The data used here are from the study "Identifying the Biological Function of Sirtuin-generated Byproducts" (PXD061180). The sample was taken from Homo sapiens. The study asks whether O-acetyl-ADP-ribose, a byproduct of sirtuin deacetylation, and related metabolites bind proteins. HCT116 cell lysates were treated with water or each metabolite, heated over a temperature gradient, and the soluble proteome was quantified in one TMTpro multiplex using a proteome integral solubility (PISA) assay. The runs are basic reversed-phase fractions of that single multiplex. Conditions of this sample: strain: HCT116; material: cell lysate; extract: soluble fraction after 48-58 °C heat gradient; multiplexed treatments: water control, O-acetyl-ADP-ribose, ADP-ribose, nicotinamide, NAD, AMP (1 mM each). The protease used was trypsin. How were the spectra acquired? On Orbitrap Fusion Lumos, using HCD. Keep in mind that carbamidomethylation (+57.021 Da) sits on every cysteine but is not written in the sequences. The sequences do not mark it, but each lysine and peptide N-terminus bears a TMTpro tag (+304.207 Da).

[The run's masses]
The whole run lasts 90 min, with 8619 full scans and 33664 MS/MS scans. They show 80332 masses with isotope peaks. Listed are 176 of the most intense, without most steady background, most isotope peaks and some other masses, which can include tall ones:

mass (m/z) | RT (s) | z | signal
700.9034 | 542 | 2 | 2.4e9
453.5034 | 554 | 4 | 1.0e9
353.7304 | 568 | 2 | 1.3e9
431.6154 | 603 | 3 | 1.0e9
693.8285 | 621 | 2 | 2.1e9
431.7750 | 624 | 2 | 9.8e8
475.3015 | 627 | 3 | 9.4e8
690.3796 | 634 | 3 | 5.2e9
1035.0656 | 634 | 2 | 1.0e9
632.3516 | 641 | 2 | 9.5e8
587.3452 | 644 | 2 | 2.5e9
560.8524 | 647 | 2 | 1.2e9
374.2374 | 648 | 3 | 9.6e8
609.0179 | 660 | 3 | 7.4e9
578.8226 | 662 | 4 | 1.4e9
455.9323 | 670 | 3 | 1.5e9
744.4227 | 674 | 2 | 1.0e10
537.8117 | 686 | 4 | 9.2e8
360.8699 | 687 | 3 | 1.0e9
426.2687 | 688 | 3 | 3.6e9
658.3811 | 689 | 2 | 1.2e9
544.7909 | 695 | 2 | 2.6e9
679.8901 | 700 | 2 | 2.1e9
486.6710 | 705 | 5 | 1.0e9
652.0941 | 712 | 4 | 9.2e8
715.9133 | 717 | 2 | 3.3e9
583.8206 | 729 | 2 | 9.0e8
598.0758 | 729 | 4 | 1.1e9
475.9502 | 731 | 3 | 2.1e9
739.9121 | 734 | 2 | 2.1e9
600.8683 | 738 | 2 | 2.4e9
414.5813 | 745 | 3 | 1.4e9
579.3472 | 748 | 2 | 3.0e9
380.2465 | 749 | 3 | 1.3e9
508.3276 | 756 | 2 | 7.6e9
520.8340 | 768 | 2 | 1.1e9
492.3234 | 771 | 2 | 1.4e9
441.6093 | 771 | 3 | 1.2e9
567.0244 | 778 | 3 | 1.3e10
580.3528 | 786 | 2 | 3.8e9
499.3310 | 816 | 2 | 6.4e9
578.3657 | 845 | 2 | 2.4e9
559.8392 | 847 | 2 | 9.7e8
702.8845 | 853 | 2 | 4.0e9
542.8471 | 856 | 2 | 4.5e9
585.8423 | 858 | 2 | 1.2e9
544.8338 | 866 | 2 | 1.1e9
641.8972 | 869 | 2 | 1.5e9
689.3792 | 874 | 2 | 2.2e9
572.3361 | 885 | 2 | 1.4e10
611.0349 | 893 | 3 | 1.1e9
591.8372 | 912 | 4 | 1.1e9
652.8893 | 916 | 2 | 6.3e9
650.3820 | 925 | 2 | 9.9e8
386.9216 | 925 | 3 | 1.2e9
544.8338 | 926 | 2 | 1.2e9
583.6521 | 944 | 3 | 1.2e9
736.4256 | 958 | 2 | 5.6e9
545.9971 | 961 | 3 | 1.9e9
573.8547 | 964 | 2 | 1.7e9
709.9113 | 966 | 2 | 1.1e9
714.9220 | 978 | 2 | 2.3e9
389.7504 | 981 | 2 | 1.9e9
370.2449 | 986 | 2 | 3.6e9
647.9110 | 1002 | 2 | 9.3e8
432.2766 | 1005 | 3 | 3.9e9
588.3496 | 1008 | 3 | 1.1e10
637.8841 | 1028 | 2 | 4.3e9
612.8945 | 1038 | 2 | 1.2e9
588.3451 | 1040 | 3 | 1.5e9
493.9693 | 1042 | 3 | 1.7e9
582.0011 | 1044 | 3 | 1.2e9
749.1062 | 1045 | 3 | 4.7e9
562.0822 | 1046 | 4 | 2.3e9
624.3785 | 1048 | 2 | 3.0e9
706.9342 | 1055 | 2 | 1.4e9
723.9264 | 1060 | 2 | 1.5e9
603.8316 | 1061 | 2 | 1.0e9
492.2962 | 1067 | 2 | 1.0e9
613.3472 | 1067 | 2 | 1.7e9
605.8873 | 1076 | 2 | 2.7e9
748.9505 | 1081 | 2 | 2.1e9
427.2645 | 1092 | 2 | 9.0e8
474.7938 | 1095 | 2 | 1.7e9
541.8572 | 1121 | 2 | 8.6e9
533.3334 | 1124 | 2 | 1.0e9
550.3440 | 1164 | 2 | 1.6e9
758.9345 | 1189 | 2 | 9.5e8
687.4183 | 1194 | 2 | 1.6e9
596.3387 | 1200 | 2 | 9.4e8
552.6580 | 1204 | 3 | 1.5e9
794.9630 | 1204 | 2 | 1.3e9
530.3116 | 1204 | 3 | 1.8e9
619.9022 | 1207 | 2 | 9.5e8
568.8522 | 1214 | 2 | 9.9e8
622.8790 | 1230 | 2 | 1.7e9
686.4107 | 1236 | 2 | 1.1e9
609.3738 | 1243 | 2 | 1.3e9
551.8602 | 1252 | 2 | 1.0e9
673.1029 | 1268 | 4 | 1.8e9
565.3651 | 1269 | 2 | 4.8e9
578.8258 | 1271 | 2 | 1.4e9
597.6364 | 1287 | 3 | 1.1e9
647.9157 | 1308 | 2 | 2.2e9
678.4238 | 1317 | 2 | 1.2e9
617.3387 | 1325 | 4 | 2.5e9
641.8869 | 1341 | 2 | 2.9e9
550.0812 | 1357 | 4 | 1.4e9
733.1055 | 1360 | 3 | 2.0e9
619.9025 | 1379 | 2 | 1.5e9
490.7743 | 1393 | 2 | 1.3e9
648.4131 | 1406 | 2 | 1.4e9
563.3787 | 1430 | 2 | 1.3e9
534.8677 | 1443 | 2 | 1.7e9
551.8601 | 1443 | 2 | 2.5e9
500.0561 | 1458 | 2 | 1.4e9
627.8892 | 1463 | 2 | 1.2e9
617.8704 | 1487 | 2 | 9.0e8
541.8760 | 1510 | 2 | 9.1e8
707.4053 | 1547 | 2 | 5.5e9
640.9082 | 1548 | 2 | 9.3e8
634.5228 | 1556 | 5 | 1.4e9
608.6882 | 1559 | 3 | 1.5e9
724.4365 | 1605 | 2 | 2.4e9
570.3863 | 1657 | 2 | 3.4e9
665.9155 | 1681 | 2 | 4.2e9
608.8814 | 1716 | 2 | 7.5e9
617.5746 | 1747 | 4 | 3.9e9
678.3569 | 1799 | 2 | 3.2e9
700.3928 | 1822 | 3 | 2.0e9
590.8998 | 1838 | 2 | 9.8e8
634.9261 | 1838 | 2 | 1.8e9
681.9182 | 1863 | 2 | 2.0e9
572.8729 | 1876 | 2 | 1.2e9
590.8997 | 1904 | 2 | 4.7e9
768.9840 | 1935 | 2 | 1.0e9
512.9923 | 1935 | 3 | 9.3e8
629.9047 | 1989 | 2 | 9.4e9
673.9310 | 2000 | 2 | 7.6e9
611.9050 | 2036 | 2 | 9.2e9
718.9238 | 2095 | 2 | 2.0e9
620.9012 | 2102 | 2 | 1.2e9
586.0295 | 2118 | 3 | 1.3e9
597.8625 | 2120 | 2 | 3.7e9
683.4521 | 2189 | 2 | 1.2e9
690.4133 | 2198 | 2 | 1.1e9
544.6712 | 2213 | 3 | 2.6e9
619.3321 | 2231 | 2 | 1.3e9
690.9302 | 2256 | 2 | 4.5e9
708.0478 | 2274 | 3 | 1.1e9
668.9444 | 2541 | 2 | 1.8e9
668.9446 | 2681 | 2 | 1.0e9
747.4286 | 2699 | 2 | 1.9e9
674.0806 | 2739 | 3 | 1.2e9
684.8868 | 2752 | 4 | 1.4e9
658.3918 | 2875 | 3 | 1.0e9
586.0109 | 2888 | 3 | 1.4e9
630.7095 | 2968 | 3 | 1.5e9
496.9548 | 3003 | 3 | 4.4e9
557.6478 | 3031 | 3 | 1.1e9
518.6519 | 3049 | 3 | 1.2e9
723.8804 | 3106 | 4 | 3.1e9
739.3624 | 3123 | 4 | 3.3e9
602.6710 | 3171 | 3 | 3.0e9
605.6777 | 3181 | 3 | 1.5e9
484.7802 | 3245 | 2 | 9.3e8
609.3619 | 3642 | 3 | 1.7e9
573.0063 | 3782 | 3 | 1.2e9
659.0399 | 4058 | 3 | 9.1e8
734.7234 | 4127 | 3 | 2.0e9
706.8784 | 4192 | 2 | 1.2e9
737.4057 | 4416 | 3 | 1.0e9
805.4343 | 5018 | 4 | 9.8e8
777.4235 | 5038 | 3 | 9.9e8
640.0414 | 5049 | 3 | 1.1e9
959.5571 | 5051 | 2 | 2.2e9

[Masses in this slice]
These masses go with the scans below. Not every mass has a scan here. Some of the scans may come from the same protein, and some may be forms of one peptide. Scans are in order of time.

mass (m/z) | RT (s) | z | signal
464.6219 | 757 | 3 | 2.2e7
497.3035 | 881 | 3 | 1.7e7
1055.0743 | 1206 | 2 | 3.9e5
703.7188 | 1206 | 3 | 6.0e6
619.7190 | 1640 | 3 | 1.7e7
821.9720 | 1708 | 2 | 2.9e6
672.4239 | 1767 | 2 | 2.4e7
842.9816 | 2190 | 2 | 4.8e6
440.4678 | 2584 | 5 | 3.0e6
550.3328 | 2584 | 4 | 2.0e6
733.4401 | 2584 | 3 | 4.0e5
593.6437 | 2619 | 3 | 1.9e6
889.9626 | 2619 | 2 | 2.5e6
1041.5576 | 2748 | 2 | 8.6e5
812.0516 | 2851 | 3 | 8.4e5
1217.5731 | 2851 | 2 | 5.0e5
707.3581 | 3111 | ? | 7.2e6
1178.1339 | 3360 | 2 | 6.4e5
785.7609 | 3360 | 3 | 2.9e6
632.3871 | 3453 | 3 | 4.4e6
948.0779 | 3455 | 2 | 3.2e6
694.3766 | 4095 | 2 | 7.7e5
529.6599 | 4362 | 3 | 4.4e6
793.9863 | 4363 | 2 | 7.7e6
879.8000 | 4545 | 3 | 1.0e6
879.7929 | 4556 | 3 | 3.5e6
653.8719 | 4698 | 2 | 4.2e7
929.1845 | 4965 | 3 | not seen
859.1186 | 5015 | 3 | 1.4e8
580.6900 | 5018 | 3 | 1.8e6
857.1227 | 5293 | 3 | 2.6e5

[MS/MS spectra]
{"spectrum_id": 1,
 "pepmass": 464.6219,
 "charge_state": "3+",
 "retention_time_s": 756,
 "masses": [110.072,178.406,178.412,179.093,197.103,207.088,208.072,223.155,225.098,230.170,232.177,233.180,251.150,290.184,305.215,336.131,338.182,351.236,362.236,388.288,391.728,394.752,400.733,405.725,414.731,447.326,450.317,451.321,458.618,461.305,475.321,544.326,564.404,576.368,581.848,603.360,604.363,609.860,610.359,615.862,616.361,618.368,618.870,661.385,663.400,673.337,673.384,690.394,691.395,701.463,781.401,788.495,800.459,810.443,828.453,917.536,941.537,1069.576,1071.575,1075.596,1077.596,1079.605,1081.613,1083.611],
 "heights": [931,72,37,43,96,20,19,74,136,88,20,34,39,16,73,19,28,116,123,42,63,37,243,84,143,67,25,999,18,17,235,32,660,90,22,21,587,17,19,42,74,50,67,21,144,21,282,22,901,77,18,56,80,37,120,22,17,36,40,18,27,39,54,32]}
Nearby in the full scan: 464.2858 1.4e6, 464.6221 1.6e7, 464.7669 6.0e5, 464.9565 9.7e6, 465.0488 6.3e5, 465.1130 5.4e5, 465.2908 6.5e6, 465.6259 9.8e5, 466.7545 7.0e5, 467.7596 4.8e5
Fragment ions:
451.32: y(1)+
564.40: y(2)+
701.46: y(3)+
351.24: y(3)++
788.50: y(4)+
394.75: y(4)++
917.54: y(5)+
362.24: b(1)+
475.32: b(2)+
604.36: b(3)+
691.40: b(4)+
828.45: b(5)+
414.73: b(5)++
941.54: b(6)+
673.38: b(4)-H2O+
810.44: b(5)-H2O+
405.73: b(5)-H2O++
447.33: a(2)+
576.37: a(3)+
663.40: a(4)+
800.46: a(5)+
458.62: precursor-H2O+++
197.10: internal-SH-CO
207.09: internal-SH-H2O
223.16: internal-HI-CO
225.10: internal-SH
251.15: internal-HI
338.18: internal-SHI
110.07: Imm-H
305.22: cleaved tag
Matches:
1) GLESHIK (almost certain)
From: Protein Njmu-R1 (C17orf75, Q9HAS0)

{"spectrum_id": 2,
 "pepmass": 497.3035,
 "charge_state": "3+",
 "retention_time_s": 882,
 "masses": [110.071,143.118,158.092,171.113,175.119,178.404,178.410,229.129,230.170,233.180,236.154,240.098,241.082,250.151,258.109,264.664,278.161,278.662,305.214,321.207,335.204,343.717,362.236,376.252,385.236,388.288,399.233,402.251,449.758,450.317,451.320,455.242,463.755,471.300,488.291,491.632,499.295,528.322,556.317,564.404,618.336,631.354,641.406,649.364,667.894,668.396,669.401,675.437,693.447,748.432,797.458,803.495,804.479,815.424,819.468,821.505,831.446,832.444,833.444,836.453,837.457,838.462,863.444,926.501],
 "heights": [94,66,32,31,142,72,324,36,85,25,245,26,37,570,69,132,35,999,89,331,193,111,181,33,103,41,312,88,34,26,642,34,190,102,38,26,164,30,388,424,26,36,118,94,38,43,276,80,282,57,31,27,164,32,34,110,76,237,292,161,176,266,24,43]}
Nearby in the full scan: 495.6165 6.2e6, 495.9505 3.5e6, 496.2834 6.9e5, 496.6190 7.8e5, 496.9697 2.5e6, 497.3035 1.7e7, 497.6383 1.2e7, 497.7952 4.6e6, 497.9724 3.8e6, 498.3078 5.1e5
Fragment ions:
451.32: y(1)+
564.40: y(2)+
693.45: y(3)+
821.51: y(4)+
362.24: b(1)+
499.30: b(2)+
250.15: b(2)++
556.32: b(3)+
278.66: b(3)++
669.40: b(4)+
335.20: b(4)++
797.46: b(5)+
399.23: b(5)++
926.50: b(6)+
463.76: b(6)++
675.44: y(3)-H2O+
803.50: y(4)-H2O+
804.48: y(4)-NH3+
402.25: y(4)-H2O++
455.24: b(6)-NH3++
471.30: a(2)+
528.32: a(3)+
641.41: a(4)+
491.63: precursor-NH3+++
143.12: internal-GL-CO
171.11: internal-GL
240.10: internal-QE-H2O
258.11: internal-QE
110.07: Imm-H
305.21: cleaved tag
Matches:
1) GHGLQELK (almost certain)
From: Putative GTP-binding protein 6 (GTPBP6, O43824)

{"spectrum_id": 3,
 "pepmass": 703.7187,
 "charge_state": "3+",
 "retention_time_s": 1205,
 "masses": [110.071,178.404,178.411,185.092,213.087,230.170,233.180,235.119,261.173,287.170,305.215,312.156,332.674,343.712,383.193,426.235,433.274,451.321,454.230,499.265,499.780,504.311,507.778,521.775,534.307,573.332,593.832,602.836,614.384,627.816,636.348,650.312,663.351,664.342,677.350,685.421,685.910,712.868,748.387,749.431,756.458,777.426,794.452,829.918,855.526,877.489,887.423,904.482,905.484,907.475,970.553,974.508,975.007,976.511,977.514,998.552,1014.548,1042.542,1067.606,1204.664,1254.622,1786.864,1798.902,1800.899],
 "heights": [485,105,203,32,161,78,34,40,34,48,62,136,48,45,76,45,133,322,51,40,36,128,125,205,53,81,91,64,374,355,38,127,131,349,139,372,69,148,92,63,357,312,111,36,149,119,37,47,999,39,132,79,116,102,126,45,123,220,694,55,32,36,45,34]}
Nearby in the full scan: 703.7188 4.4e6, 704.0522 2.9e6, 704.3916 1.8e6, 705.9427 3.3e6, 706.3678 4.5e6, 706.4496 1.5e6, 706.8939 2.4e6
Fragment ions:
451.32: y(1)+
614.38: y(2)+
685.42: y(3)+
756.46: y(4)+
855.53: y(5)+
970.55: y(6)+
1067.61: y(7)+
534.31: y(7)++
1204.66: y(8)+
602.84: y(8)++
433.27: b(1)+
504.31: b(2)+
664.34: b(3)+
777.43: b(4)+
905.48: b(5)+
1042.54: b(6)+
521.78: b(6)++
1254.62: b(8)+
627.82: b(8)++
677.35: b(9)++
712.87: b(10)++
748.39: b(11)++
829.92: b(12)++
593.83: y(8)-H2O++
636.35: a(3)+
749.43: a(4)+
877.49: a(5)+
1014.55: a(6)+
185.09: internal-PD-CO
213.09: internal-PD
235.12: internal-HP
312.16: internal-PDV
383.19: internal-PDVA
454.23: internal-PDVAA
110.07: Imm-H
305.22: cleaved tag
Matches:
1) QACLQHPDVAAYK (almost certain)
From: Catenin alpha-1 (CTNNA1, P35221)

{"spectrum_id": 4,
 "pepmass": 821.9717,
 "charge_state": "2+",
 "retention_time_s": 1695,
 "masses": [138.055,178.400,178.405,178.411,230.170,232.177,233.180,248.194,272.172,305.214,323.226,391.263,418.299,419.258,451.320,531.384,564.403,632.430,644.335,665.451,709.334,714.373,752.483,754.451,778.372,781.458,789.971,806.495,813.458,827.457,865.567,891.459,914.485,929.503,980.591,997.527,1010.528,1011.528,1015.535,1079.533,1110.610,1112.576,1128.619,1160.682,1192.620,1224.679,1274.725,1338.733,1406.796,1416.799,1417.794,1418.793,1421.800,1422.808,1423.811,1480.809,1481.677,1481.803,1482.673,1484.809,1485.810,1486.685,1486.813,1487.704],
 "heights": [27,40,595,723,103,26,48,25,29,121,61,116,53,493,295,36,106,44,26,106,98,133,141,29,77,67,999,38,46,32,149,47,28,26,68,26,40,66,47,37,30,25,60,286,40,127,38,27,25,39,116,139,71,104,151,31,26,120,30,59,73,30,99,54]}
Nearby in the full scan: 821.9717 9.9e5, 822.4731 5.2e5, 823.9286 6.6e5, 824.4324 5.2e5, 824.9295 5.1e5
Fragment ions:
451.32: y(1)+
564.40: y(2)+
665.45: y(3)+
752.48: y(4)+
865.57: y(5)+
980.59: y(6)+
1224.68: y(8)+
419.26: b(1)+
778.37: b(4)+
891.46: b(5)+
1079.53: b(7)+
1192.62: b(8)+
1110.61: y(7)-NH3+
1160.68: y(8)-CH4SO+
714.37: b(4)-CH4SO+
827.46: b(5)-CH4SO+
914.49: b(6)-CH4SO+
1015.54: b(7)-CH4SO+
1128.62: b(8)-CH4SO+
391.26: a(1)+
789.97: precursor-CH4SO++
813.46: precursor-NH3++
305.21: cleaved tag
Matches:
1) NPM[Oxidation]DLSTIK (almost certain)
From: Transcription intermediary factor 1-alpha (TRIM24, O15164) (or a close relative)

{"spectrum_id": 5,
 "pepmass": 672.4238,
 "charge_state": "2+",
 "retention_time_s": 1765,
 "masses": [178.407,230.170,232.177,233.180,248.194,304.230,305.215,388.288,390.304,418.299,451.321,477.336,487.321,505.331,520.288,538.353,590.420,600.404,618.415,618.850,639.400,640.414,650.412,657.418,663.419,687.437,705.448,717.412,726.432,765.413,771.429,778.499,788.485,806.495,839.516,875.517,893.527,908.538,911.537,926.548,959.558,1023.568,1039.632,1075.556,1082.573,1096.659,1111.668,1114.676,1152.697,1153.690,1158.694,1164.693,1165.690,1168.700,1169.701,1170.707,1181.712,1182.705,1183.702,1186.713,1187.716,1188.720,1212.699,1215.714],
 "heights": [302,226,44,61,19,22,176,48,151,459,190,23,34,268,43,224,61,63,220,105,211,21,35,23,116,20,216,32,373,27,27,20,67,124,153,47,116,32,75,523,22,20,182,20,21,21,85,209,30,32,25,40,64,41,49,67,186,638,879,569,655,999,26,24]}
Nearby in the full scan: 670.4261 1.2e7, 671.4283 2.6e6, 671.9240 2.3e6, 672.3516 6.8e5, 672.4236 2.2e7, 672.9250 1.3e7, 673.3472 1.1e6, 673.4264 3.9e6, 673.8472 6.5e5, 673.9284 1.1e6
Fragment ions:
451.32: y(1)+
538.35: y(2)+
639.40: y(3)+
726.43: y(4)+
839.52: y(5)+
926.55: y(6)+
418.30: b(1)+
505.33: b(2)+
618.42: b(3)+
705.45: b(4)+
806.50: b(5)+
893.53: b(6)+
908.54: y(6)-H2O+
487.32: b(2)-H2O+
600.40: b(3)-H2O+
687.44: b(4)-H2O+
788.49: b(5)-H2O+
875.52: b(6)-H2O+
390.30: a(1)+
477.34: a(2)+
590.42: a(3)+
778.50: a(5)+
663.42: precursor-H2O++
305.22: cleaved tag
Matches:
1) LSLSTSK (almost certain)
From: Intermembrane lipid transfer protein VPS13C (VPS13C, Q709C8) (or a close relative)

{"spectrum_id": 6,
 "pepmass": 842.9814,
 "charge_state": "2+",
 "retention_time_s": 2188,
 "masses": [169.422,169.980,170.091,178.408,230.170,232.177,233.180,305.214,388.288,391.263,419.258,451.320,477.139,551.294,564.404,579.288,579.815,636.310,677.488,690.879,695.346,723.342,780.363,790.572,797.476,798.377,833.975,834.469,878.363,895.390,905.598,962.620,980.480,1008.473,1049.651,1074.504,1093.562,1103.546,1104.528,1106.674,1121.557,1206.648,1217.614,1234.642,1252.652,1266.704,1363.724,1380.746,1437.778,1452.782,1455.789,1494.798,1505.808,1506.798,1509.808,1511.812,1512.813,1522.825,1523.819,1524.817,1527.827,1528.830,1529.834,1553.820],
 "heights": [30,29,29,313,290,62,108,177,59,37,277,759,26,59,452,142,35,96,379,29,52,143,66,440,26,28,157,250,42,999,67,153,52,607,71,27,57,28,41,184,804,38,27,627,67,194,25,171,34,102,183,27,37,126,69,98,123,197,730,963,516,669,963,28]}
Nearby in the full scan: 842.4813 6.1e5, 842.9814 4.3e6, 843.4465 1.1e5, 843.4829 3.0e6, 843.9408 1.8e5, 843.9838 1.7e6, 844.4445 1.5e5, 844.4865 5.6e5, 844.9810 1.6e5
Fragment ions:
451.32: y(1)+
564.40: y(2)+
677.49: y(3)+
790.57: y(4)+
905.60: y(5)+
962.62: y(6)+
1049.65: y(7)+
1106.67: y(8)+
1266.70: y(9)+
419.26: b(1)+
579.29: b(2)+
636.31: b(3)+
723.34: b(4)+
780.36: b(5)+
895.39: b(6)+
1008.47: b(7)+
1121.56: b(8)+
1234.64: b(9)+
878.36: b(6)-NH3+
1103.55: b(8)-H2O+
1104.53: b(8)-NH3+
1217.61: b(9)-NH3+
391.26: a(1)+
551.29: a(2)+
695.35: a(4)+
980.48: a(7)+
1093.56: a(8)+
1206.65: a(9)+
833.98: precursor-H2O++
834.47: precursor-NH3++
305.21: cleaved tag
Matches:
1) NCGSGDILLK (almost certain)
From: Protein Njmu-R1 (C17orf75, Q9HAS0)

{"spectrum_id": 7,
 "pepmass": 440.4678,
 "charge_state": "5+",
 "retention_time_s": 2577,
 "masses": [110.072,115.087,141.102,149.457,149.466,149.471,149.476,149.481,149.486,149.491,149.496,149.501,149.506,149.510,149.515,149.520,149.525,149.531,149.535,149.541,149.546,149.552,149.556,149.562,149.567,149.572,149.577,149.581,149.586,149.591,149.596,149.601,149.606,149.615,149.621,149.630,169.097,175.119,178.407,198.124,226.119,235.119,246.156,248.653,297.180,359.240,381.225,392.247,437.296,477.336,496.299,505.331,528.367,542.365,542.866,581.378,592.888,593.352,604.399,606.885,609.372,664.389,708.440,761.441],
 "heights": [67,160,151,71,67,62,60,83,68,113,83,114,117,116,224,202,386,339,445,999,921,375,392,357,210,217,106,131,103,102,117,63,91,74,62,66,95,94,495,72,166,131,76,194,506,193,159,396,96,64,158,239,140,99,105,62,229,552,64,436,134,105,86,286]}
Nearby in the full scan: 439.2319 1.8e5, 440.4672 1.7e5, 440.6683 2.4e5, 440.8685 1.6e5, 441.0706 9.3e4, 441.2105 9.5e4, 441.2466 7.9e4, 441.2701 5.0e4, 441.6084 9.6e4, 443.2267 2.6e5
Fragment ions:
175.12: y(1)+
246.16: y(2)+
359.24: y(3)+
496.30: y(4)+
248.65: y(4)++
593.35: y(5)+
297.18: y(5)++
664.39: y(6)+
761.44: y(7)+
381.23: y(7)++
392.25: b(1)+
505.33: b(2)+
604.40: b(3)+
437.30: b(5)++
542.37: b(7)++
606.89: b(8)++
477.34: a(2)+
110.07: Imm-H
542.87: b(7)++ M+1
Matches:
1) SIVIRPLEPQPAPHLAR (almost certain)
From: 116 kDa U5 small nuclear ribonucleoprotein component (EFTUD2, Q15029)

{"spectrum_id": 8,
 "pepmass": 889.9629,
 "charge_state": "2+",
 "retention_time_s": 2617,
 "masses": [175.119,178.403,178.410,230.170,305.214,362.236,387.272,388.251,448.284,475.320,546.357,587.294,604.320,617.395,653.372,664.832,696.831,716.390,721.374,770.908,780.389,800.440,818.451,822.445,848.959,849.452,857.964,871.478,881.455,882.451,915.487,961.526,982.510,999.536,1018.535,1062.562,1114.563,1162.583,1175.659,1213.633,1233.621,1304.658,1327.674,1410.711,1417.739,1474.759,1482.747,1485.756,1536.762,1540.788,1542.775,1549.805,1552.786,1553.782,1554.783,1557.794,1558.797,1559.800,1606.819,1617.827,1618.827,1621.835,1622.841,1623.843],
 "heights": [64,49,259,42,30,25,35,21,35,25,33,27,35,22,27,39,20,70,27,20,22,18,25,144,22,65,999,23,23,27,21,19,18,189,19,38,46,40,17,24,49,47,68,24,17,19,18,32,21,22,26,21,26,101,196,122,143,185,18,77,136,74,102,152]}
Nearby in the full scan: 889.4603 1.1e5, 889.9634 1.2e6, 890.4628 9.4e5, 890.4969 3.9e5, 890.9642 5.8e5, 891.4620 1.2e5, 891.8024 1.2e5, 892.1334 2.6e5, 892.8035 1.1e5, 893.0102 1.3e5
Fragment ions:
175.12: y(1)+
387.27: y(3)+
653.37: y(5)+
800.44: y(6)+
871.48: y(7)+
999.54: y(8)+
1114.56: y(9)+
1213.63: y(10)+
1327.67: y(11)+
780.39: b(4)+
696.83: b(9)++
982.51: y(8)-NH3+
716.39: b(4)-CH4SO+
915.49: b(6)-CH4SO+
857.96: precursor-CH4SO++
881.46: precursor-NH3++
305.21: cleaved tag
Matches:
1) M[Oxidation]NVDQAFHELVR (highly likely)
From: Ras-related protein R-Ras2 (RRAS2, P62070)

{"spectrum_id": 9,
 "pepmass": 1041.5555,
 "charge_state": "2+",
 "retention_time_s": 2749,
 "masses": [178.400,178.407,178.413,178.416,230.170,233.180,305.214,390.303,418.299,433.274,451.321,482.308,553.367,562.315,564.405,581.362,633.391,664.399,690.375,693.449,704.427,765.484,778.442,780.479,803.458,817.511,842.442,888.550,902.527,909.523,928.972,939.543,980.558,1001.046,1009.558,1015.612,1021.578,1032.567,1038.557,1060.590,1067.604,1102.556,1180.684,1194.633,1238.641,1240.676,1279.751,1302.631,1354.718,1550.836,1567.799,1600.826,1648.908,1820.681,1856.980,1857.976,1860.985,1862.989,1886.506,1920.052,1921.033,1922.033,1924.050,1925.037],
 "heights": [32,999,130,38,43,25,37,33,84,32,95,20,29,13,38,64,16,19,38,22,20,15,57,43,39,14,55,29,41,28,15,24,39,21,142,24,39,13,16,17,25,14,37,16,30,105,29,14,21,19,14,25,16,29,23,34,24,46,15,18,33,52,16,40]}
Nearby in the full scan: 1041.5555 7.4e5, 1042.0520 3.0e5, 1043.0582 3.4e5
Fragment ions:
451.32: y(1)+
564.41: y(2)+
693.45: y(3)+
780.48: y(4)+
909.52: y(5)+
980.56: y(6)+
1240.68: y(8)+
1354.72: y(9)+
418.30: b(1)+
581.36: b(2)+
842.44: b(4)+
1102.56: b(6)+
1302.63: b(8)+
1600.83: y(11)-CH4SO+
664.40: b(3)-CH4SO+
778.44: b(4)-CH4SO+
1038.56: b(6)-CH4SO+
1238.64: b(8)-CH4SO+
1567.80: b(11)-CH4SO+
390.30: a(1)+
553.37: a(2)+
1009.56: precursor-CH4SO++
305.21: cleaved tag
Matches:
1) LYM[Oxidation]NPYAESELK (almost certain)
From: Intermembrane lipid transfer protein VPS13C (VPS13C, Q709C8)

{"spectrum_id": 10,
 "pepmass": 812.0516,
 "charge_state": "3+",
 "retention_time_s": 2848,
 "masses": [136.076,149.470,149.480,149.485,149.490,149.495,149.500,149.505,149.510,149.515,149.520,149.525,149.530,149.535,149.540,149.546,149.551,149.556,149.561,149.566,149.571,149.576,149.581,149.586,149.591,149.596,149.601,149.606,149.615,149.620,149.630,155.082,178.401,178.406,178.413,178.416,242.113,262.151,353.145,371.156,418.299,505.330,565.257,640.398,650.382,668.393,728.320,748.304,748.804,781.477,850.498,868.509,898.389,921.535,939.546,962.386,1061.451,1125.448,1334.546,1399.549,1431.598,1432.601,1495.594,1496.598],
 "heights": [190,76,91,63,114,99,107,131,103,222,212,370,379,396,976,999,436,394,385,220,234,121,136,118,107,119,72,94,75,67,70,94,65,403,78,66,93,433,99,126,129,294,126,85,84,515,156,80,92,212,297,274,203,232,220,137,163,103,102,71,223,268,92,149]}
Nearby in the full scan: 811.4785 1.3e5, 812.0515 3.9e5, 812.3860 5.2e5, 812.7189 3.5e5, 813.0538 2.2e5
Fragment ions:
262.15: y(2)+
565.26: y(5)+
728.32: y(6)+
962.39: y(8)+
1125.45: y(9)+
1495.59: y(13)+
748.30: y(13)++
418.30: b(1)+
505.33: b(2)+
668.39: b(3)+
781.48: b(4)+
868.51: b(5)+
939.55: b(6)+
898.39: y(8)-CH4SO+
1061.45: y(9)-CH4SO+
1334.55: y(12)-CH4SO+
1431.60: y(13)-CH4SO+
650.38: b(3)-H2O+
850.50: b(5)-H2O+
921.54: b(6)-H2O+
640.40: a(3)+
242.11: internal-PGS
371.16: internal-PGSE
136.08: Imm-Y
748.80: y(13)++ M+1
1432.60: y(13)-CH4SO+ M+1
1496.60: y(13)+ M+1
Matches:
1) LSYLSAPGSEYSM[Oxidation]YSTDSR (almost certain)
From: Tight junction protein 1 (TJP1, Q07157)

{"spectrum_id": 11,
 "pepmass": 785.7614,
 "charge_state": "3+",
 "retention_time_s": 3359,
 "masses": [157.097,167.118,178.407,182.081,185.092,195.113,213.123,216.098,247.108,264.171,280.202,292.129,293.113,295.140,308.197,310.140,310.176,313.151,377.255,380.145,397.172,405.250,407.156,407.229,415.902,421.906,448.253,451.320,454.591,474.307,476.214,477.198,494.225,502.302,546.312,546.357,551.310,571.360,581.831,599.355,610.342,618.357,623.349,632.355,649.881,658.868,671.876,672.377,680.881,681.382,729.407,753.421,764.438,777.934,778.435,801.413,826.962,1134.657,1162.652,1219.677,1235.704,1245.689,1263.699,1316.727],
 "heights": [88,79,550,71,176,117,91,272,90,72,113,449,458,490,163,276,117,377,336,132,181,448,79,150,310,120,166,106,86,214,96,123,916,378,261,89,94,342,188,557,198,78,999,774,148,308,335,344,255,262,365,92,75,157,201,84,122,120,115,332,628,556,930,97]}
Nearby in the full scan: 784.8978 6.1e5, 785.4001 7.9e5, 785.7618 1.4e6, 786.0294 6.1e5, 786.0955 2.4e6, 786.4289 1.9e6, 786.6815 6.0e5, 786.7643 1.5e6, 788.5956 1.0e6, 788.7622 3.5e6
Fragment ions:
182.08: y(1)+
310.14: y(2)+
397.17: y(3)+
494.23: y(4)+
801.41: y(7)+
753.42: b(3)+
546.31: b(6)++
1162.65: b(7)+
581.83: b(7)++
1263.70: b(8)+
632.36: b(8)++
680.88: b(9)++
729.41: b(10)++
777.93: b(11)++
292.13: y(2)-H2O+
293.11: y(2)-NH3+
380.15: y(3)-NH3+
476.21: y(4)-H2O+
477.20: y(4)-NH3+
1245.69: b(8)-H2O+
623.35: b(8)-H2O++
671.88: b(9)-H2O++
1134.66: a(7)+
1235.70: a(8)+
157.10: internal-PS-CO
167.12: internal-PP-CO
185.09: internal-PS
195.11: internal-PP
216.10: internal-SQ
295.14: internal-PSQ-H2O
308.20: internal-PPL
313.15: internal-PSQ
405.25: internal-PPPL
502.30: internal-PPPPL
599.36: internal-PPPPPL
672.38: b(9)-H2O++ M+1
681.38: b(9)++ M+1
778.44: b(11)++ M+1
Matches:
1) RYEPIQATPPPPPLPSQY (almost certain)
From: Tight junction protein 1 (TJP1, Q07157)

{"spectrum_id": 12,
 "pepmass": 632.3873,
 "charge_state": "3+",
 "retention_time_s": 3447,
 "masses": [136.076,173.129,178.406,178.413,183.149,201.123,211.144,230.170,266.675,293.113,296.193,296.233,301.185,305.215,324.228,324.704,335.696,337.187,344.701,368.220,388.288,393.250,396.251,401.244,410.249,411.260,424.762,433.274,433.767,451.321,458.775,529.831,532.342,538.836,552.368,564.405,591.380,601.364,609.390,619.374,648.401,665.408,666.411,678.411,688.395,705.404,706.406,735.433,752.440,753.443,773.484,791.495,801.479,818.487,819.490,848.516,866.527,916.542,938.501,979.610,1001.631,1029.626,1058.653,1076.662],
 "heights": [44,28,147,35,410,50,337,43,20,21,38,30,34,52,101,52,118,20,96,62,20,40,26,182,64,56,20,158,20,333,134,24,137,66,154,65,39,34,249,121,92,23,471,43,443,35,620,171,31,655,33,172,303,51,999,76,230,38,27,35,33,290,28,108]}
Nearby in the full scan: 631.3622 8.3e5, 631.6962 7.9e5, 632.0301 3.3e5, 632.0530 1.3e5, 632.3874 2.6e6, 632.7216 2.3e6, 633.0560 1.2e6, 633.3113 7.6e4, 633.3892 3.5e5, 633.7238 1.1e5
Fragment ions:
451.32: y(1)+
552.37: y(2)+
609.39: y(3)+
666.41: y(4)+
753.44: y(5)+
866.53: y(6)+
433.77: y(6)++
979.61: y(7)+
1076.66: y(8)+
538.84: y(8)++
433.27: b(1)+
532.34: b(2)+
619.37: b(3)+
706.41: b(4)+
819.49: b(5)+
916.54: b(6)+
1029.63: b(7)+
296.19: y(3)-H2O++
648.40: y(4)-H2O+
324.70: y(4)-H2O++
735.43: y(5)-H2O+
368.22: y(5)-H2O++
848.52: y(6)-H2O+
424.76: y(6)-H2O++
1058.65: y(8)-H2O+
529.83: y(8)-H2O++
601.36: b(3)-H2O+
688.40: b(4)-H2O+
801.48: b(5)-H2O+
591.38: a(3)+
678.41: a(4)+
791.50: a(5)+
1001.63: a(7)+
173.13: internal-SI-CO
183.15: internal-IP-CO
201.12: internal-SI
211.14: internal-IP
324.23: internal-IPI
411.26: internal-SIPI
305.22: cleaved tag
Matches:
1) QVSSIPIISGGTK (almost certain)
From: Intermembrane lipid transfer protein VPS13C (VPS13C, Q709C8)

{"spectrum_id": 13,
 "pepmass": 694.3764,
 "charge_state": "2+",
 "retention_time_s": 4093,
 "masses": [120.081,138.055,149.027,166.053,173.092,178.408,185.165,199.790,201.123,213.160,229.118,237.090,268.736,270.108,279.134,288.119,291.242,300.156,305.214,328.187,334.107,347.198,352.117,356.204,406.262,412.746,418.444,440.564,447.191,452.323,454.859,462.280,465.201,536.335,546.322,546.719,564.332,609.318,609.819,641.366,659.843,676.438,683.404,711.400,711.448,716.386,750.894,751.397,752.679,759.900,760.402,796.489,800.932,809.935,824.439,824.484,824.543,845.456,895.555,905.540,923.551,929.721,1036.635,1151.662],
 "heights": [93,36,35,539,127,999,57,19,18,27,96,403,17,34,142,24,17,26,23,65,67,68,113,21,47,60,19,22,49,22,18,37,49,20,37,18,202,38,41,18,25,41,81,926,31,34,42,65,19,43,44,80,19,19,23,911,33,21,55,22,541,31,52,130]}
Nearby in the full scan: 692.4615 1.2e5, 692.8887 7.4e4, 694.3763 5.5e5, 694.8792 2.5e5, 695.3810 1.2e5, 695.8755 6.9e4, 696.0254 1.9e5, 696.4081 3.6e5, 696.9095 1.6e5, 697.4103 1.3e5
Fragment ions:
166.05: y(1)+
237.09: y(2)+
352.12: y(3)+
465.20: y(4)+
406.26: b(1)+
564.33: b(3)+
711.40: b(4)+
824.48: b(5)+
923.55: b(6)+
1036.64: b(7)+
1151.66: b(8)+
173.09: y(2)-CH4SO+
288.12: y(3)-CH4SO+
334.11: y(3)-H2O+
447.19: y(4)-H2O+
546.32: b(3)-H2O+
905.54: b(6)-H2O+
536.34: a(3)+
683.40: a(4)+
796.49: a(5)+
895.56: a(6)+
185.17: internal-IV-CO
201.12: internal-ID-CO
213.16: internal-IV
229.12: internal-ID
300.16: internal-IDA
328.19: internal-VID
120.08: Imm-F
305.21: cleaved tag
Matches:
1) TGTFIVIDAM[Oxidation] (almost certain)
From: Receptor-type tyrosine-protein phosphatase epsilon (PTPRE, P23469)

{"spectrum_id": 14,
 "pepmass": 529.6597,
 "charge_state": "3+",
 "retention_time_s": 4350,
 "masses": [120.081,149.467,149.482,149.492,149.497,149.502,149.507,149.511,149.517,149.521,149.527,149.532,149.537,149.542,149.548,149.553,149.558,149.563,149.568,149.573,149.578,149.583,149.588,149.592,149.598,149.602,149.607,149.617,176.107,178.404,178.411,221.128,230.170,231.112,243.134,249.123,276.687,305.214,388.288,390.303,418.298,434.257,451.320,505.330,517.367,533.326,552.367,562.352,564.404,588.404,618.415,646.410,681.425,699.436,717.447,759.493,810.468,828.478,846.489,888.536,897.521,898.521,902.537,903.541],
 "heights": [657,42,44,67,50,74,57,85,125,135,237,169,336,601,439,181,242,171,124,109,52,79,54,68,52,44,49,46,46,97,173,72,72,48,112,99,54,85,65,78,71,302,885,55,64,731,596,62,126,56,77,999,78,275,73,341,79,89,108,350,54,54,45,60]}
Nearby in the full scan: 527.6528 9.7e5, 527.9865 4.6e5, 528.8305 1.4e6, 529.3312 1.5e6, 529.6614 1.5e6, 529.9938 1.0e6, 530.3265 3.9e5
Fragment ions:
451.32: y(1)+
552.37: y(2)+
276.69: y(2)++
699.44: y(3)+
828.48: y(4)+
434.26: b(1)+
533.33: b(2)+
646.41: b(3)+
759.49: b(4)+
888.54: b(5)+
681.43: y(3)-H2O+
810.47: y(4)-H2O+
505.33: a(2)+
618.42: a(3)+
221.13: internal-FT-CO
231.11: internal-FT-H2O
243.13: internal-LE
249.12: internal-FT
120.08: Imm-F
305.21: cleaved tag
Matches:
1) EVILEFTK (almost certain)
From: Intermembrane lipid transfer protein VPS13C (VPS13C, Q709C8)

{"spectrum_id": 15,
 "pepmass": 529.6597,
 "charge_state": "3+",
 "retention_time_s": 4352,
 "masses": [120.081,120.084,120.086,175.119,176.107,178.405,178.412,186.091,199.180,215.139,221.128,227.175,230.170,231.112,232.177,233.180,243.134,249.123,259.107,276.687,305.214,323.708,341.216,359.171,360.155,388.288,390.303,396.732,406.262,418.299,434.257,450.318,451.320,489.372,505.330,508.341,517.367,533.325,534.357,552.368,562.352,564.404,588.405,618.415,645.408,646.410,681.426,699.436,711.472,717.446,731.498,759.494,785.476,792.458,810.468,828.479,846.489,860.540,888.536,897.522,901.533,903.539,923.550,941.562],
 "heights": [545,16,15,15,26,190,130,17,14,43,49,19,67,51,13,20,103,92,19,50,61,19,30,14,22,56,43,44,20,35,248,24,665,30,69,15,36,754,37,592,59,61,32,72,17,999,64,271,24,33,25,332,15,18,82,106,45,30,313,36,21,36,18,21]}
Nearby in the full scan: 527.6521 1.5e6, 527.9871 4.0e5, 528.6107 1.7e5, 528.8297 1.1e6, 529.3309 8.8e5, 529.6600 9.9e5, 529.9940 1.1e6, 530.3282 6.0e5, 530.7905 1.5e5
The same precursor as scan 14 and at about the same time. The peaks in common include that scan's b(3)+, b(4)+, b(5)+, y(1)+, y(2)+, y(2)++, y(3)+ and y(4)+.
Fragment ions:
451.32: y(1)+
552.37: y(2)+
276.69: y(2)++
699.44: y(3)+
828.48: y(4)+
941.56: y(5)+
434.26: b(1)+
533.33: b(2)+
646.41: b(3)+
759.49: b(4)+
888.54: b(5)+
534.36: y(2)-H2O+
681.43: y(3)-H2O+
341.22: y(3)-H2O++
810.47: y(4)-H2O+
923.55: y(5)-H2O+
406.26: a(1)+
505.33: a(2)+
618.42: a(3)+
731.50: a(4)+
860.54: a(5)+
199.18: internal-IL-CO
215.14: internal-LE-CO
221.13: internal-FT-CO
227.18: internal-IL
231.11: internal-FT-H2O
243.13: internal-LE
249.12: internal-FT
120.08: Imm-F
305.21: cleaved tag
Matches:
1) EVILEFTK (almost certain)
From: Intermembrane lipid transfer protein VPS13C (VPS13C, Q709C8)

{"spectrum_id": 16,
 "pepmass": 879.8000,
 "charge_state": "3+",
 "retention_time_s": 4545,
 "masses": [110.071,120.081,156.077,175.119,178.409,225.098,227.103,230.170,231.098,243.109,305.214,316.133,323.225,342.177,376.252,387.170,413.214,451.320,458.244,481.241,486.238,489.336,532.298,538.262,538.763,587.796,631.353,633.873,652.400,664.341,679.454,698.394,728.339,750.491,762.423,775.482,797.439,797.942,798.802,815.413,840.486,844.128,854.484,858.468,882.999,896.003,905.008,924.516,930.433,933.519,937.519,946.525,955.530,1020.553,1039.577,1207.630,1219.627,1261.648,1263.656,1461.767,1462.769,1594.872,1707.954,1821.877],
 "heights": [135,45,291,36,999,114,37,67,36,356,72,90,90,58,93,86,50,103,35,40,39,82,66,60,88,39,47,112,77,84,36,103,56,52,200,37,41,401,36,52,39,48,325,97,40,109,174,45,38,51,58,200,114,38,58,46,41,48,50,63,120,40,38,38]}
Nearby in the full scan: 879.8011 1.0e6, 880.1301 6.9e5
Fragment ions:
175.12: y(1)+
775.48: y(6)+
1261.65: y(10)+
1461.77: y(12)+
481.24: b(6)++
538.26: b(7)++
587.80: b(8)++
110.07: Imm-H
120.08: Imm-F
305.21: cleaved tag
538.76: b(7)++ M+1
1462.77: y(12)+ M+1
Matches:
1) GHLDSM[Oxidation]NVSLNQEDLNLLFR at M+2 (less likely)
From: Intermembrane lipid transfer protein VPS13C (VPS13C, Q709C8), if the peptide is right

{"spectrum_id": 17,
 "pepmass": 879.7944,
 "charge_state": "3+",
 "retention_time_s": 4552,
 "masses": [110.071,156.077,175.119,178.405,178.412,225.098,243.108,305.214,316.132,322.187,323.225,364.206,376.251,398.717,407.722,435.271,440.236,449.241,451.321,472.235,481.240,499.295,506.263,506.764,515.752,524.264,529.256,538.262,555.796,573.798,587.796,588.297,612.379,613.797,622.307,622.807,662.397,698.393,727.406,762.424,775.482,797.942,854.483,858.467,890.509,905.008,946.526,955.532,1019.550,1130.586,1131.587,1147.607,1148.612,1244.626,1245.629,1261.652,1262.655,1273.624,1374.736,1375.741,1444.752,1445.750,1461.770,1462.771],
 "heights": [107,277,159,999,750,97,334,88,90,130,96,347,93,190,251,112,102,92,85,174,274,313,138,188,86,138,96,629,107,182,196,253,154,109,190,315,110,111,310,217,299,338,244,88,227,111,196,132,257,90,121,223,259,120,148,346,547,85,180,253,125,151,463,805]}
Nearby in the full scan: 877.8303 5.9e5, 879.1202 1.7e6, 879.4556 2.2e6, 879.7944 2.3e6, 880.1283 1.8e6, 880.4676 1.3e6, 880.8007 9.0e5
Fragment ions:
175.12: y(1)+
322.19: y(2)+
435.27: y(3)+
662.40: y(5)+
775.48: y(6)+
890.51: y(7)+
1019.55: y(8)+
1147.61: y(9)+
1261.65: y(10)+
1374.74: y(11)+
1461.77: y(12)+
499.30: b(2)+
612.38: b(3)+
727.41: b(4)+
364.21: b(4)++
407.72: b(5)++
481.24: b(6)++
538.26: b(7)++
587.80: b(8)++
1130.59: y(9)-NH3+
1244.63: y(10)-NH3+
1444.75: y(12)-NH3+
398.72: b(5)-H2O++
472.24: b(6)-H2O++
529.26: b(7)-H2O++
622.31: b(9)-H2O++
243.11: internal-NQ
110.07: Imm-H
305.21: cleaved tag
588.30: b(8)++ M+1
622.81: b(9)-H2O++ M+1
1131.59: y(9)-NH3+ M+1
1148.61: y(9)+ M+1
1245.63: y(10)-NH3+ M+1
1262.66: y(10)+ M+1
1375.74: y(11)+ M+1
1445.75: y(12)-NH3+ M+1
1462.77: y(12)+ M+1
Matches:
1) GHLDSM[Oxidation]NVSLNQEDLNLLFR at M+2 (highly likely)
From: Intermembrane lipid transfer protein VPS13C (VPS13C, Q709C8)

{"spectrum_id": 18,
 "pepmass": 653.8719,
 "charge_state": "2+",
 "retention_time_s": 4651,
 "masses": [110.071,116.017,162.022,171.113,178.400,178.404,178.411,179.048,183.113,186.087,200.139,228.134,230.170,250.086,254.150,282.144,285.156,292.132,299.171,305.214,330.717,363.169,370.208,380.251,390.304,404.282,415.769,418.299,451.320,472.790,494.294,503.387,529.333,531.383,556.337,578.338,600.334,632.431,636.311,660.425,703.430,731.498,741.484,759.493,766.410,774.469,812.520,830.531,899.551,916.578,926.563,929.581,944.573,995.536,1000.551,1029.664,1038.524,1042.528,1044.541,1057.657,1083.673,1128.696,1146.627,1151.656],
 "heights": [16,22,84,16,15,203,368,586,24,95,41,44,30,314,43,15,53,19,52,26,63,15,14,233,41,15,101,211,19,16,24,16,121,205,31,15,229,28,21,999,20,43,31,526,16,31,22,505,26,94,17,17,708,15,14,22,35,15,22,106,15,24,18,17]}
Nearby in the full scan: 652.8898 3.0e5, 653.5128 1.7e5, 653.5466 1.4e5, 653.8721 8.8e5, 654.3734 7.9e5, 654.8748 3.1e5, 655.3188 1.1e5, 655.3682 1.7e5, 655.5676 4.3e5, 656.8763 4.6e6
Fragment ions:
179.05: y(1)+
250.09: y(2)+
363.17: y(3)+
418.30: b(1)+
531.38: b(2)+
660.43: b(3)+
759.49: b(4)+
830.53: b(5)+
944.57: b(6)+
1057.66: b(7)+
1128.70: b(8)+
741.48: b(4)-H2O+
812.52: b(5)-H2O+
926.56: b(6)-H2O+
390.30: a(1)+
503.39: a(2)+
632.43: a(3)+
731.50: a(4)+
916.58: a(6)+
1029.66: a(7)+
171.11: internal-VA
186.09: internal-AN
200.14: internal-NL-CO
228.13: internal-NL
285.16: internal-VAN
299.17: internal-ANL
370.21: internal-ANLA
305.21: cleaved tag
Matches:
1) LIEVANLAC (almost certain)
From: Catenin alpha-1 (CTNNA1, P35221)

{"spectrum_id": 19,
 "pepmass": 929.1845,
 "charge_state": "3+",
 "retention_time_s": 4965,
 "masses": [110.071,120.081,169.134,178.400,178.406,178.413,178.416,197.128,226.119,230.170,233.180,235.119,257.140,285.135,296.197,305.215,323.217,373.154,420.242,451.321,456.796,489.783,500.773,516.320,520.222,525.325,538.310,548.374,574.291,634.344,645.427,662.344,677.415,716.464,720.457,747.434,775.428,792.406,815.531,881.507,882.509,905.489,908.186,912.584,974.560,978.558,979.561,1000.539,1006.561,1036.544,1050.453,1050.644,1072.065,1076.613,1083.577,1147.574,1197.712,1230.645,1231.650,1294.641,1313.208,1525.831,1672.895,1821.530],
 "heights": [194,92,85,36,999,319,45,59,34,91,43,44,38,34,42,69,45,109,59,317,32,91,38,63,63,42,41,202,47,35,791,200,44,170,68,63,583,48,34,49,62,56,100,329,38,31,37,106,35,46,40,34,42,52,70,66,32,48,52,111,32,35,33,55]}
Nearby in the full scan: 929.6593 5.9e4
Fragment ions:
451.32: y(1)+
548.37: y(2)+
645.43: y(3)+
323.22: y(3)++
716.46: y(4)+
815.53: y(5)+
912.58: y(6)+
456.80: y(6)++
525.33: y(7)++
420.24: b(1)+
662.34: b(3)+
775.43: b(4)+
1000.54: b(7)+
1147.57: b(8)+
1294.64: b(9)+
1083.58: b(8)-CH4SO+
1230.65: b(9)-CH4SO+
1525.83: b(12)-CH4SO+
1672.90: b(13)-CH4SO+
634.34: a(3)+
747.43: a(4)+
169.13: internal-PV-CO
197.13: internal-PV
226.12: internal-PGA
235.12: internal-HP
257.14: internal-FH-CO
285.14: internal-FH
296.20: internal-PVV
373.15: internal-PGAM[Oxidation]
520.22: internal-PGAM[Oxidation]F
110.07: Imm-H
120.08: Imm-F
305.22: cleaved tag
1231.65: b(9)-CH4SO+ M+1
Matches:
1) DNQLPGAM[Oxidation]FPVVFHPVAPPK (almost certain)
From: Intermembrane lipid transfer protein VPS13C (VPS13C, Q709C8)

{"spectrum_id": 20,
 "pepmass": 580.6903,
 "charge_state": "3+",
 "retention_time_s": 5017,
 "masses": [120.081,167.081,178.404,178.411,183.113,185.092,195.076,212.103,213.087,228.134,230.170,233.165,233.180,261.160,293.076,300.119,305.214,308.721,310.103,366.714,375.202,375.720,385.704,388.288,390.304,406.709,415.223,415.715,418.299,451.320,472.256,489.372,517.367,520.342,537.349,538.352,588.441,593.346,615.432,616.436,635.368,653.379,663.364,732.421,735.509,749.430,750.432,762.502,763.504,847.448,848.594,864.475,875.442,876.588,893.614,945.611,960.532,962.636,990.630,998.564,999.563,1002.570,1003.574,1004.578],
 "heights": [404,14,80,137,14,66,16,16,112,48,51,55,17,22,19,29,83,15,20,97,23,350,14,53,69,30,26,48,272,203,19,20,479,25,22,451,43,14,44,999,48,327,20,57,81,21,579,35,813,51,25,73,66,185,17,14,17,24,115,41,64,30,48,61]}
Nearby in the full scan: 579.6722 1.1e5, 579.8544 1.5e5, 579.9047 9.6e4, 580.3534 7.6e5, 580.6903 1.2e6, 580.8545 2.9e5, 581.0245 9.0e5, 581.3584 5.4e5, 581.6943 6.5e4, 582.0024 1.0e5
Fragment ions:
451.32: y(1)+
538.35: y(2)+
653.38: y(3)+
750.43: y(4)+
375.72: y(4)++
864.48: y(5)+
418.30: b(1)+
517.37: b(2)+
616.44: b(3)+
763.50: b(4)+
876.59: b(5)+
990.63: b(6)+
520.34: y(2)-H2O+
635.37: y(3)-H2O+
732.42: y(4)-H2O+
366.71: y(4)-H2O++
847.45: y(5)-NH3+
960.53: y(6)-NH3+
390.30: a(1)+
489.37: a(2)+
588.44: a(3)+
735.51: a(4)+
848.59: a(5)+
962.64: a(6)+
185.09: internal-PD-CO
212.10: internal-NP
213.09: internal-PD
228.13: internal-LN
233.17: internal-FL-CO
261.16: internal-FL
300.12: internal-PDS
375.20: internal-FLN
472.26: internal-FLNP
120.08: Imm-F
305.21: cleaved tag
Matches:
1) IVVFLNPDSK (almost certain)
From: Tight junction protein 1 (TJP1, Q07157)

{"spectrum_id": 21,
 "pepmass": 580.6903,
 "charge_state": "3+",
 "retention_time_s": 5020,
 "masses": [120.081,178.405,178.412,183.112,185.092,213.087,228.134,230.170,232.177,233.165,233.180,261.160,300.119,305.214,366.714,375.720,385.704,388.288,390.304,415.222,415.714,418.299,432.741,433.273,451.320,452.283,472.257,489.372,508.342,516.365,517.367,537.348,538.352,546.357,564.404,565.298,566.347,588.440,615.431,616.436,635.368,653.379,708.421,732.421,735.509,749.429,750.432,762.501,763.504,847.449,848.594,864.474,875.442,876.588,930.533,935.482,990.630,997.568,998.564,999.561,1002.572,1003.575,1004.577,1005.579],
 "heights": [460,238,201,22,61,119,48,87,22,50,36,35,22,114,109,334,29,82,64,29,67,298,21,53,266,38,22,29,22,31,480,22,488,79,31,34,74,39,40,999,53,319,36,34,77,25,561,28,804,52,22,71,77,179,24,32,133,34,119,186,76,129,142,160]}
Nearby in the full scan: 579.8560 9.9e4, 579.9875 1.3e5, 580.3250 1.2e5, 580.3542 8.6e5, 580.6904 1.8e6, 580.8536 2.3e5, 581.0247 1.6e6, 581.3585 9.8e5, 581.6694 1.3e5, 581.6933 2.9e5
The same precursor as scan 20 and at about the same time. Recurring here: scan 20's b(5)+, b(6)+, y(1)+, y(2)+, y(3)+, y(4)+, y(4)++ and y(5)+.
Fragment ions:
451.32: y(1)+
538.35: y(2)+
653.38: y(3)+
750.43: y(4)+
375.72: y(4)++
864.47: y(5)+
432.74: y(5)++
418.30: b(1)+
517.37: b(2)+
616.44: b(3)+
763.50: b(4)+
876.59: b(5)+
990.63: b(6)+
635.37: y(3)-H2O+
732.42: y(4)-H2O+
366.71: y(4)-H2O++
847.45: y(5)-NH3+
390.30: a(1)+
489.37: a(2)+
588.44: a(3)+
735.51: a(4)+
848.59: a(5)+
185.09: internal-PD-CO
213.09: internal-PD
228.13: internal-LN
233.17: internal-FL-CO
261.16: internal-FL
300.12: internal-PDS
472.26: internal-FLNP
120.08: Imm-F
305.21: cleaved tag
Matches:
1) IVVFLNPDSK (almost certain)
From: Tight junction protein 1 (TJP1, Q07157)

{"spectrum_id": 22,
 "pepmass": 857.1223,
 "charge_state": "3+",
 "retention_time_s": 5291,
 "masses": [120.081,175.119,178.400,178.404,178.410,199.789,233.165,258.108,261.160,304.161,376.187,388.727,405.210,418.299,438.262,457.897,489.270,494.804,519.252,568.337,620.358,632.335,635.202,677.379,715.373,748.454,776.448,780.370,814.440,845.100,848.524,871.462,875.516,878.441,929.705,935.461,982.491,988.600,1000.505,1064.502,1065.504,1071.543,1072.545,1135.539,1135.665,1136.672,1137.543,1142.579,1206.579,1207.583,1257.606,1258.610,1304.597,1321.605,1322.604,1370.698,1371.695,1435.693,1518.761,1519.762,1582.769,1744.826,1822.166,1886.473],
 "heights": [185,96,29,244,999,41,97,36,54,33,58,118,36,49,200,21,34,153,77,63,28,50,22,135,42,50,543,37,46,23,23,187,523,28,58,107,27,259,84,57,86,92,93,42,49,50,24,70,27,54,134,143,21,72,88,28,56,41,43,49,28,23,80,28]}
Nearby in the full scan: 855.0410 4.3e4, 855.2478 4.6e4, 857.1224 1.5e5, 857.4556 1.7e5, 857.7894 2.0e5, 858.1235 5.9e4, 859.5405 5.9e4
Fragment ions:
175.12: y(1)+
304.16: y(2)+
405.21: y(3)+
519.25: y(4)+
632.34: y(5)+
878.44: y(7)+
935.46: y(8)+
1064.50: y(9)+
1135.54: y(10)+
1206.58: y(11)+
1321.61: y(12)+
418.30: b(1)+
620.36: b(3)+
677.38: b(4)+
776.45: b(5)+
875.52: b(6)+
988.60: b(7)+
1135.67: b(8)+
715.37: y(6)-CH4SO+
814.44: y(7)-CH4SO+
871.46: y(8)-CH4SO+
1000.51: y(9)-CH4SO+
1071.54: y(10)-CH4SO+
1142.58: y(11)-CH4SO+
1257.61: y(12)-CH4SO+
1370.70: y(13)-CH4SO+
748.45: a(5)+
258.11: internal-DAA
376.19: internal-FID
489.27: internal-LFID
120.08: Imm-F
1072.55: y(10)-CH4SO+ M+1
1136.67: b(8)+ M+1
1258.61: y(12)-CH4SO+ M+1
1322.60: y(12)+ M+1
Matches:
1) ISDGVVLFIDAAEGVM[Oxidation]LNTER (almost certain)
From: 116 kDa U5 small nuclear ribonucleoprotein component (EFTUD2, Q15029)

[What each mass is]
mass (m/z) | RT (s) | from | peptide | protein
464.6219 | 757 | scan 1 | GLESHIK | C17orf75
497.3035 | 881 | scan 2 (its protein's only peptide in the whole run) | GHGLQELK | GTPBP6 (rests on one peptide)
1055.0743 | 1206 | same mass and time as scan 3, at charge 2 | QACLQHPDVAAYK | CTNNA1
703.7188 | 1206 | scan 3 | QACLQHPDVAAYK | CTNNA1
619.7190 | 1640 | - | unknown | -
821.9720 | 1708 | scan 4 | NPM[Oxidation]DLSTIK | TRIM24 (or a close relative)
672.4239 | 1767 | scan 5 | LSLSTSK | VPS13C (or a close relative)
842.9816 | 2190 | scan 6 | NCGSGDILLK | C17orf75
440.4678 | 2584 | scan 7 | SIVIRPLEPQPAPHLAR | EFTUD2
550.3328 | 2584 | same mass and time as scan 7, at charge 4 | SIVIRPLEPQPAPHLAR | EFTUD2
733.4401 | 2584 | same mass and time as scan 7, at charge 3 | SIVIRPLEPQPAPHLAR | EFTUD2
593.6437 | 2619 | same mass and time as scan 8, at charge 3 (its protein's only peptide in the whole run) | M[Oxidation]NVDQAFHELVR | RRAS2 (rests on one peptide)
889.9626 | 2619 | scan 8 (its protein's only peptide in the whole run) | M[Oxidation]NVDQAFHELVR | RRAS2 (rests on one peptide)
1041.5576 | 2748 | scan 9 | LYM[Oxidation]NPYAESELK | VPS13C
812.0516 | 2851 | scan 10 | LSYLSAPGSEYSM[Oxidation]YSTDSR | TJP1
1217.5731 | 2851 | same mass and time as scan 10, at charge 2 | LSYLSAPGSEYSM[Oxidation]YSTDSR | TJP1
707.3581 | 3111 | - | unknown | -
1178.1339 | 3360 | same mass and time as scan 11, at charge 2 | RYEPIQATPPPPPLPSQY | TJP1
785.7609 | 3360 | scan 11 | RYEPIQATPPPPPLPSQY | TJP1
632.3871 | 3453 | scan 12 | QVSSIPIISGGTK | VPS13C
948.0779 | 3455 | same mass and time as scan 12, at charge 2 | QVSSIPIISGGTK | VPS13C
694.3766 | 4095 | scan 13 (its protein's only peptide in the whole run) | TGTFIVIDAM[Oxidation] | PTPRE (rests on one peptide)
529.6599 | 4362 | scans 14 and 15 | EVILEFTK | VPS13C
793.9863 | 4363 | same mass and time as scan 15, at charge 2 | EVILEFTK | VPS13C
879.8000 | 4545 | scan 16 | GHLDSM[Oxidation]NVSLNQEDLNLLFR at M+2 (only a guess) | VPS13C, if the peptide is right
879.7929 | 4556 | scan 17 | GHLDSM[Oxidation]NVSLNQEDLNLLFR at M+2 | VPS13C
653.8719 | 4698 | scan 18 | LIEVANLAC | CTNNA1
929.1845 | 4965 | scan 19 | DNQLPGAM[Oxidation]FPVVFHPVAPPK | VPS13C
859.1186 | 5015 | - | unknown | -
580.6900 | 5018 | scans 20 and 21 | IVVFLNPDSK | TJP1
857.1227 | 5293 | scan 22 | ISDGVVLFIDAAEGVM[Oxidation]LNTER | EFTUD2

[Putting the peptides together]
- Scans 1 and 6: 2 peptides of Protein Njmu-R1 (C17orf75, Q9HAS0). These scans cover residues 186-192 and 356-365 of its 396 residues.
- Scans 3 and 18: 2 peptides of Catenin alpha-1 (CTNNA1, P35221). These scans cover residues 226-238 and 430-438 of its 906 residues.
- Scans 5, 9, 12, 14, 15, 17 and 19: 6 peptides of Intermembrane lipid transfer protein VPS13C (VPS13C, Q709C8). These scans cover residues 305-316, 846-858, 919-926, 1346-1365, 2136-2142 and 3210-3229 of its 3753 residues. 1 of the peptides could also come from a close relative. Scan 16 may belong here too.
- Scans 7 and 22: 2 peptides of 116 kDa U5 small nuclear ribonucleoprotein component (EFTUD2, Q15029). These scans cover residues 221-241 and 915-931 of its 972 residues.
- Scans 10, 11, 20 and 21: 3 peptides of Tight junction protein 1 (TJP1, Q07157). These scans cover residues 724-733, 820-838 and 1418-1435 of its 1748 residues.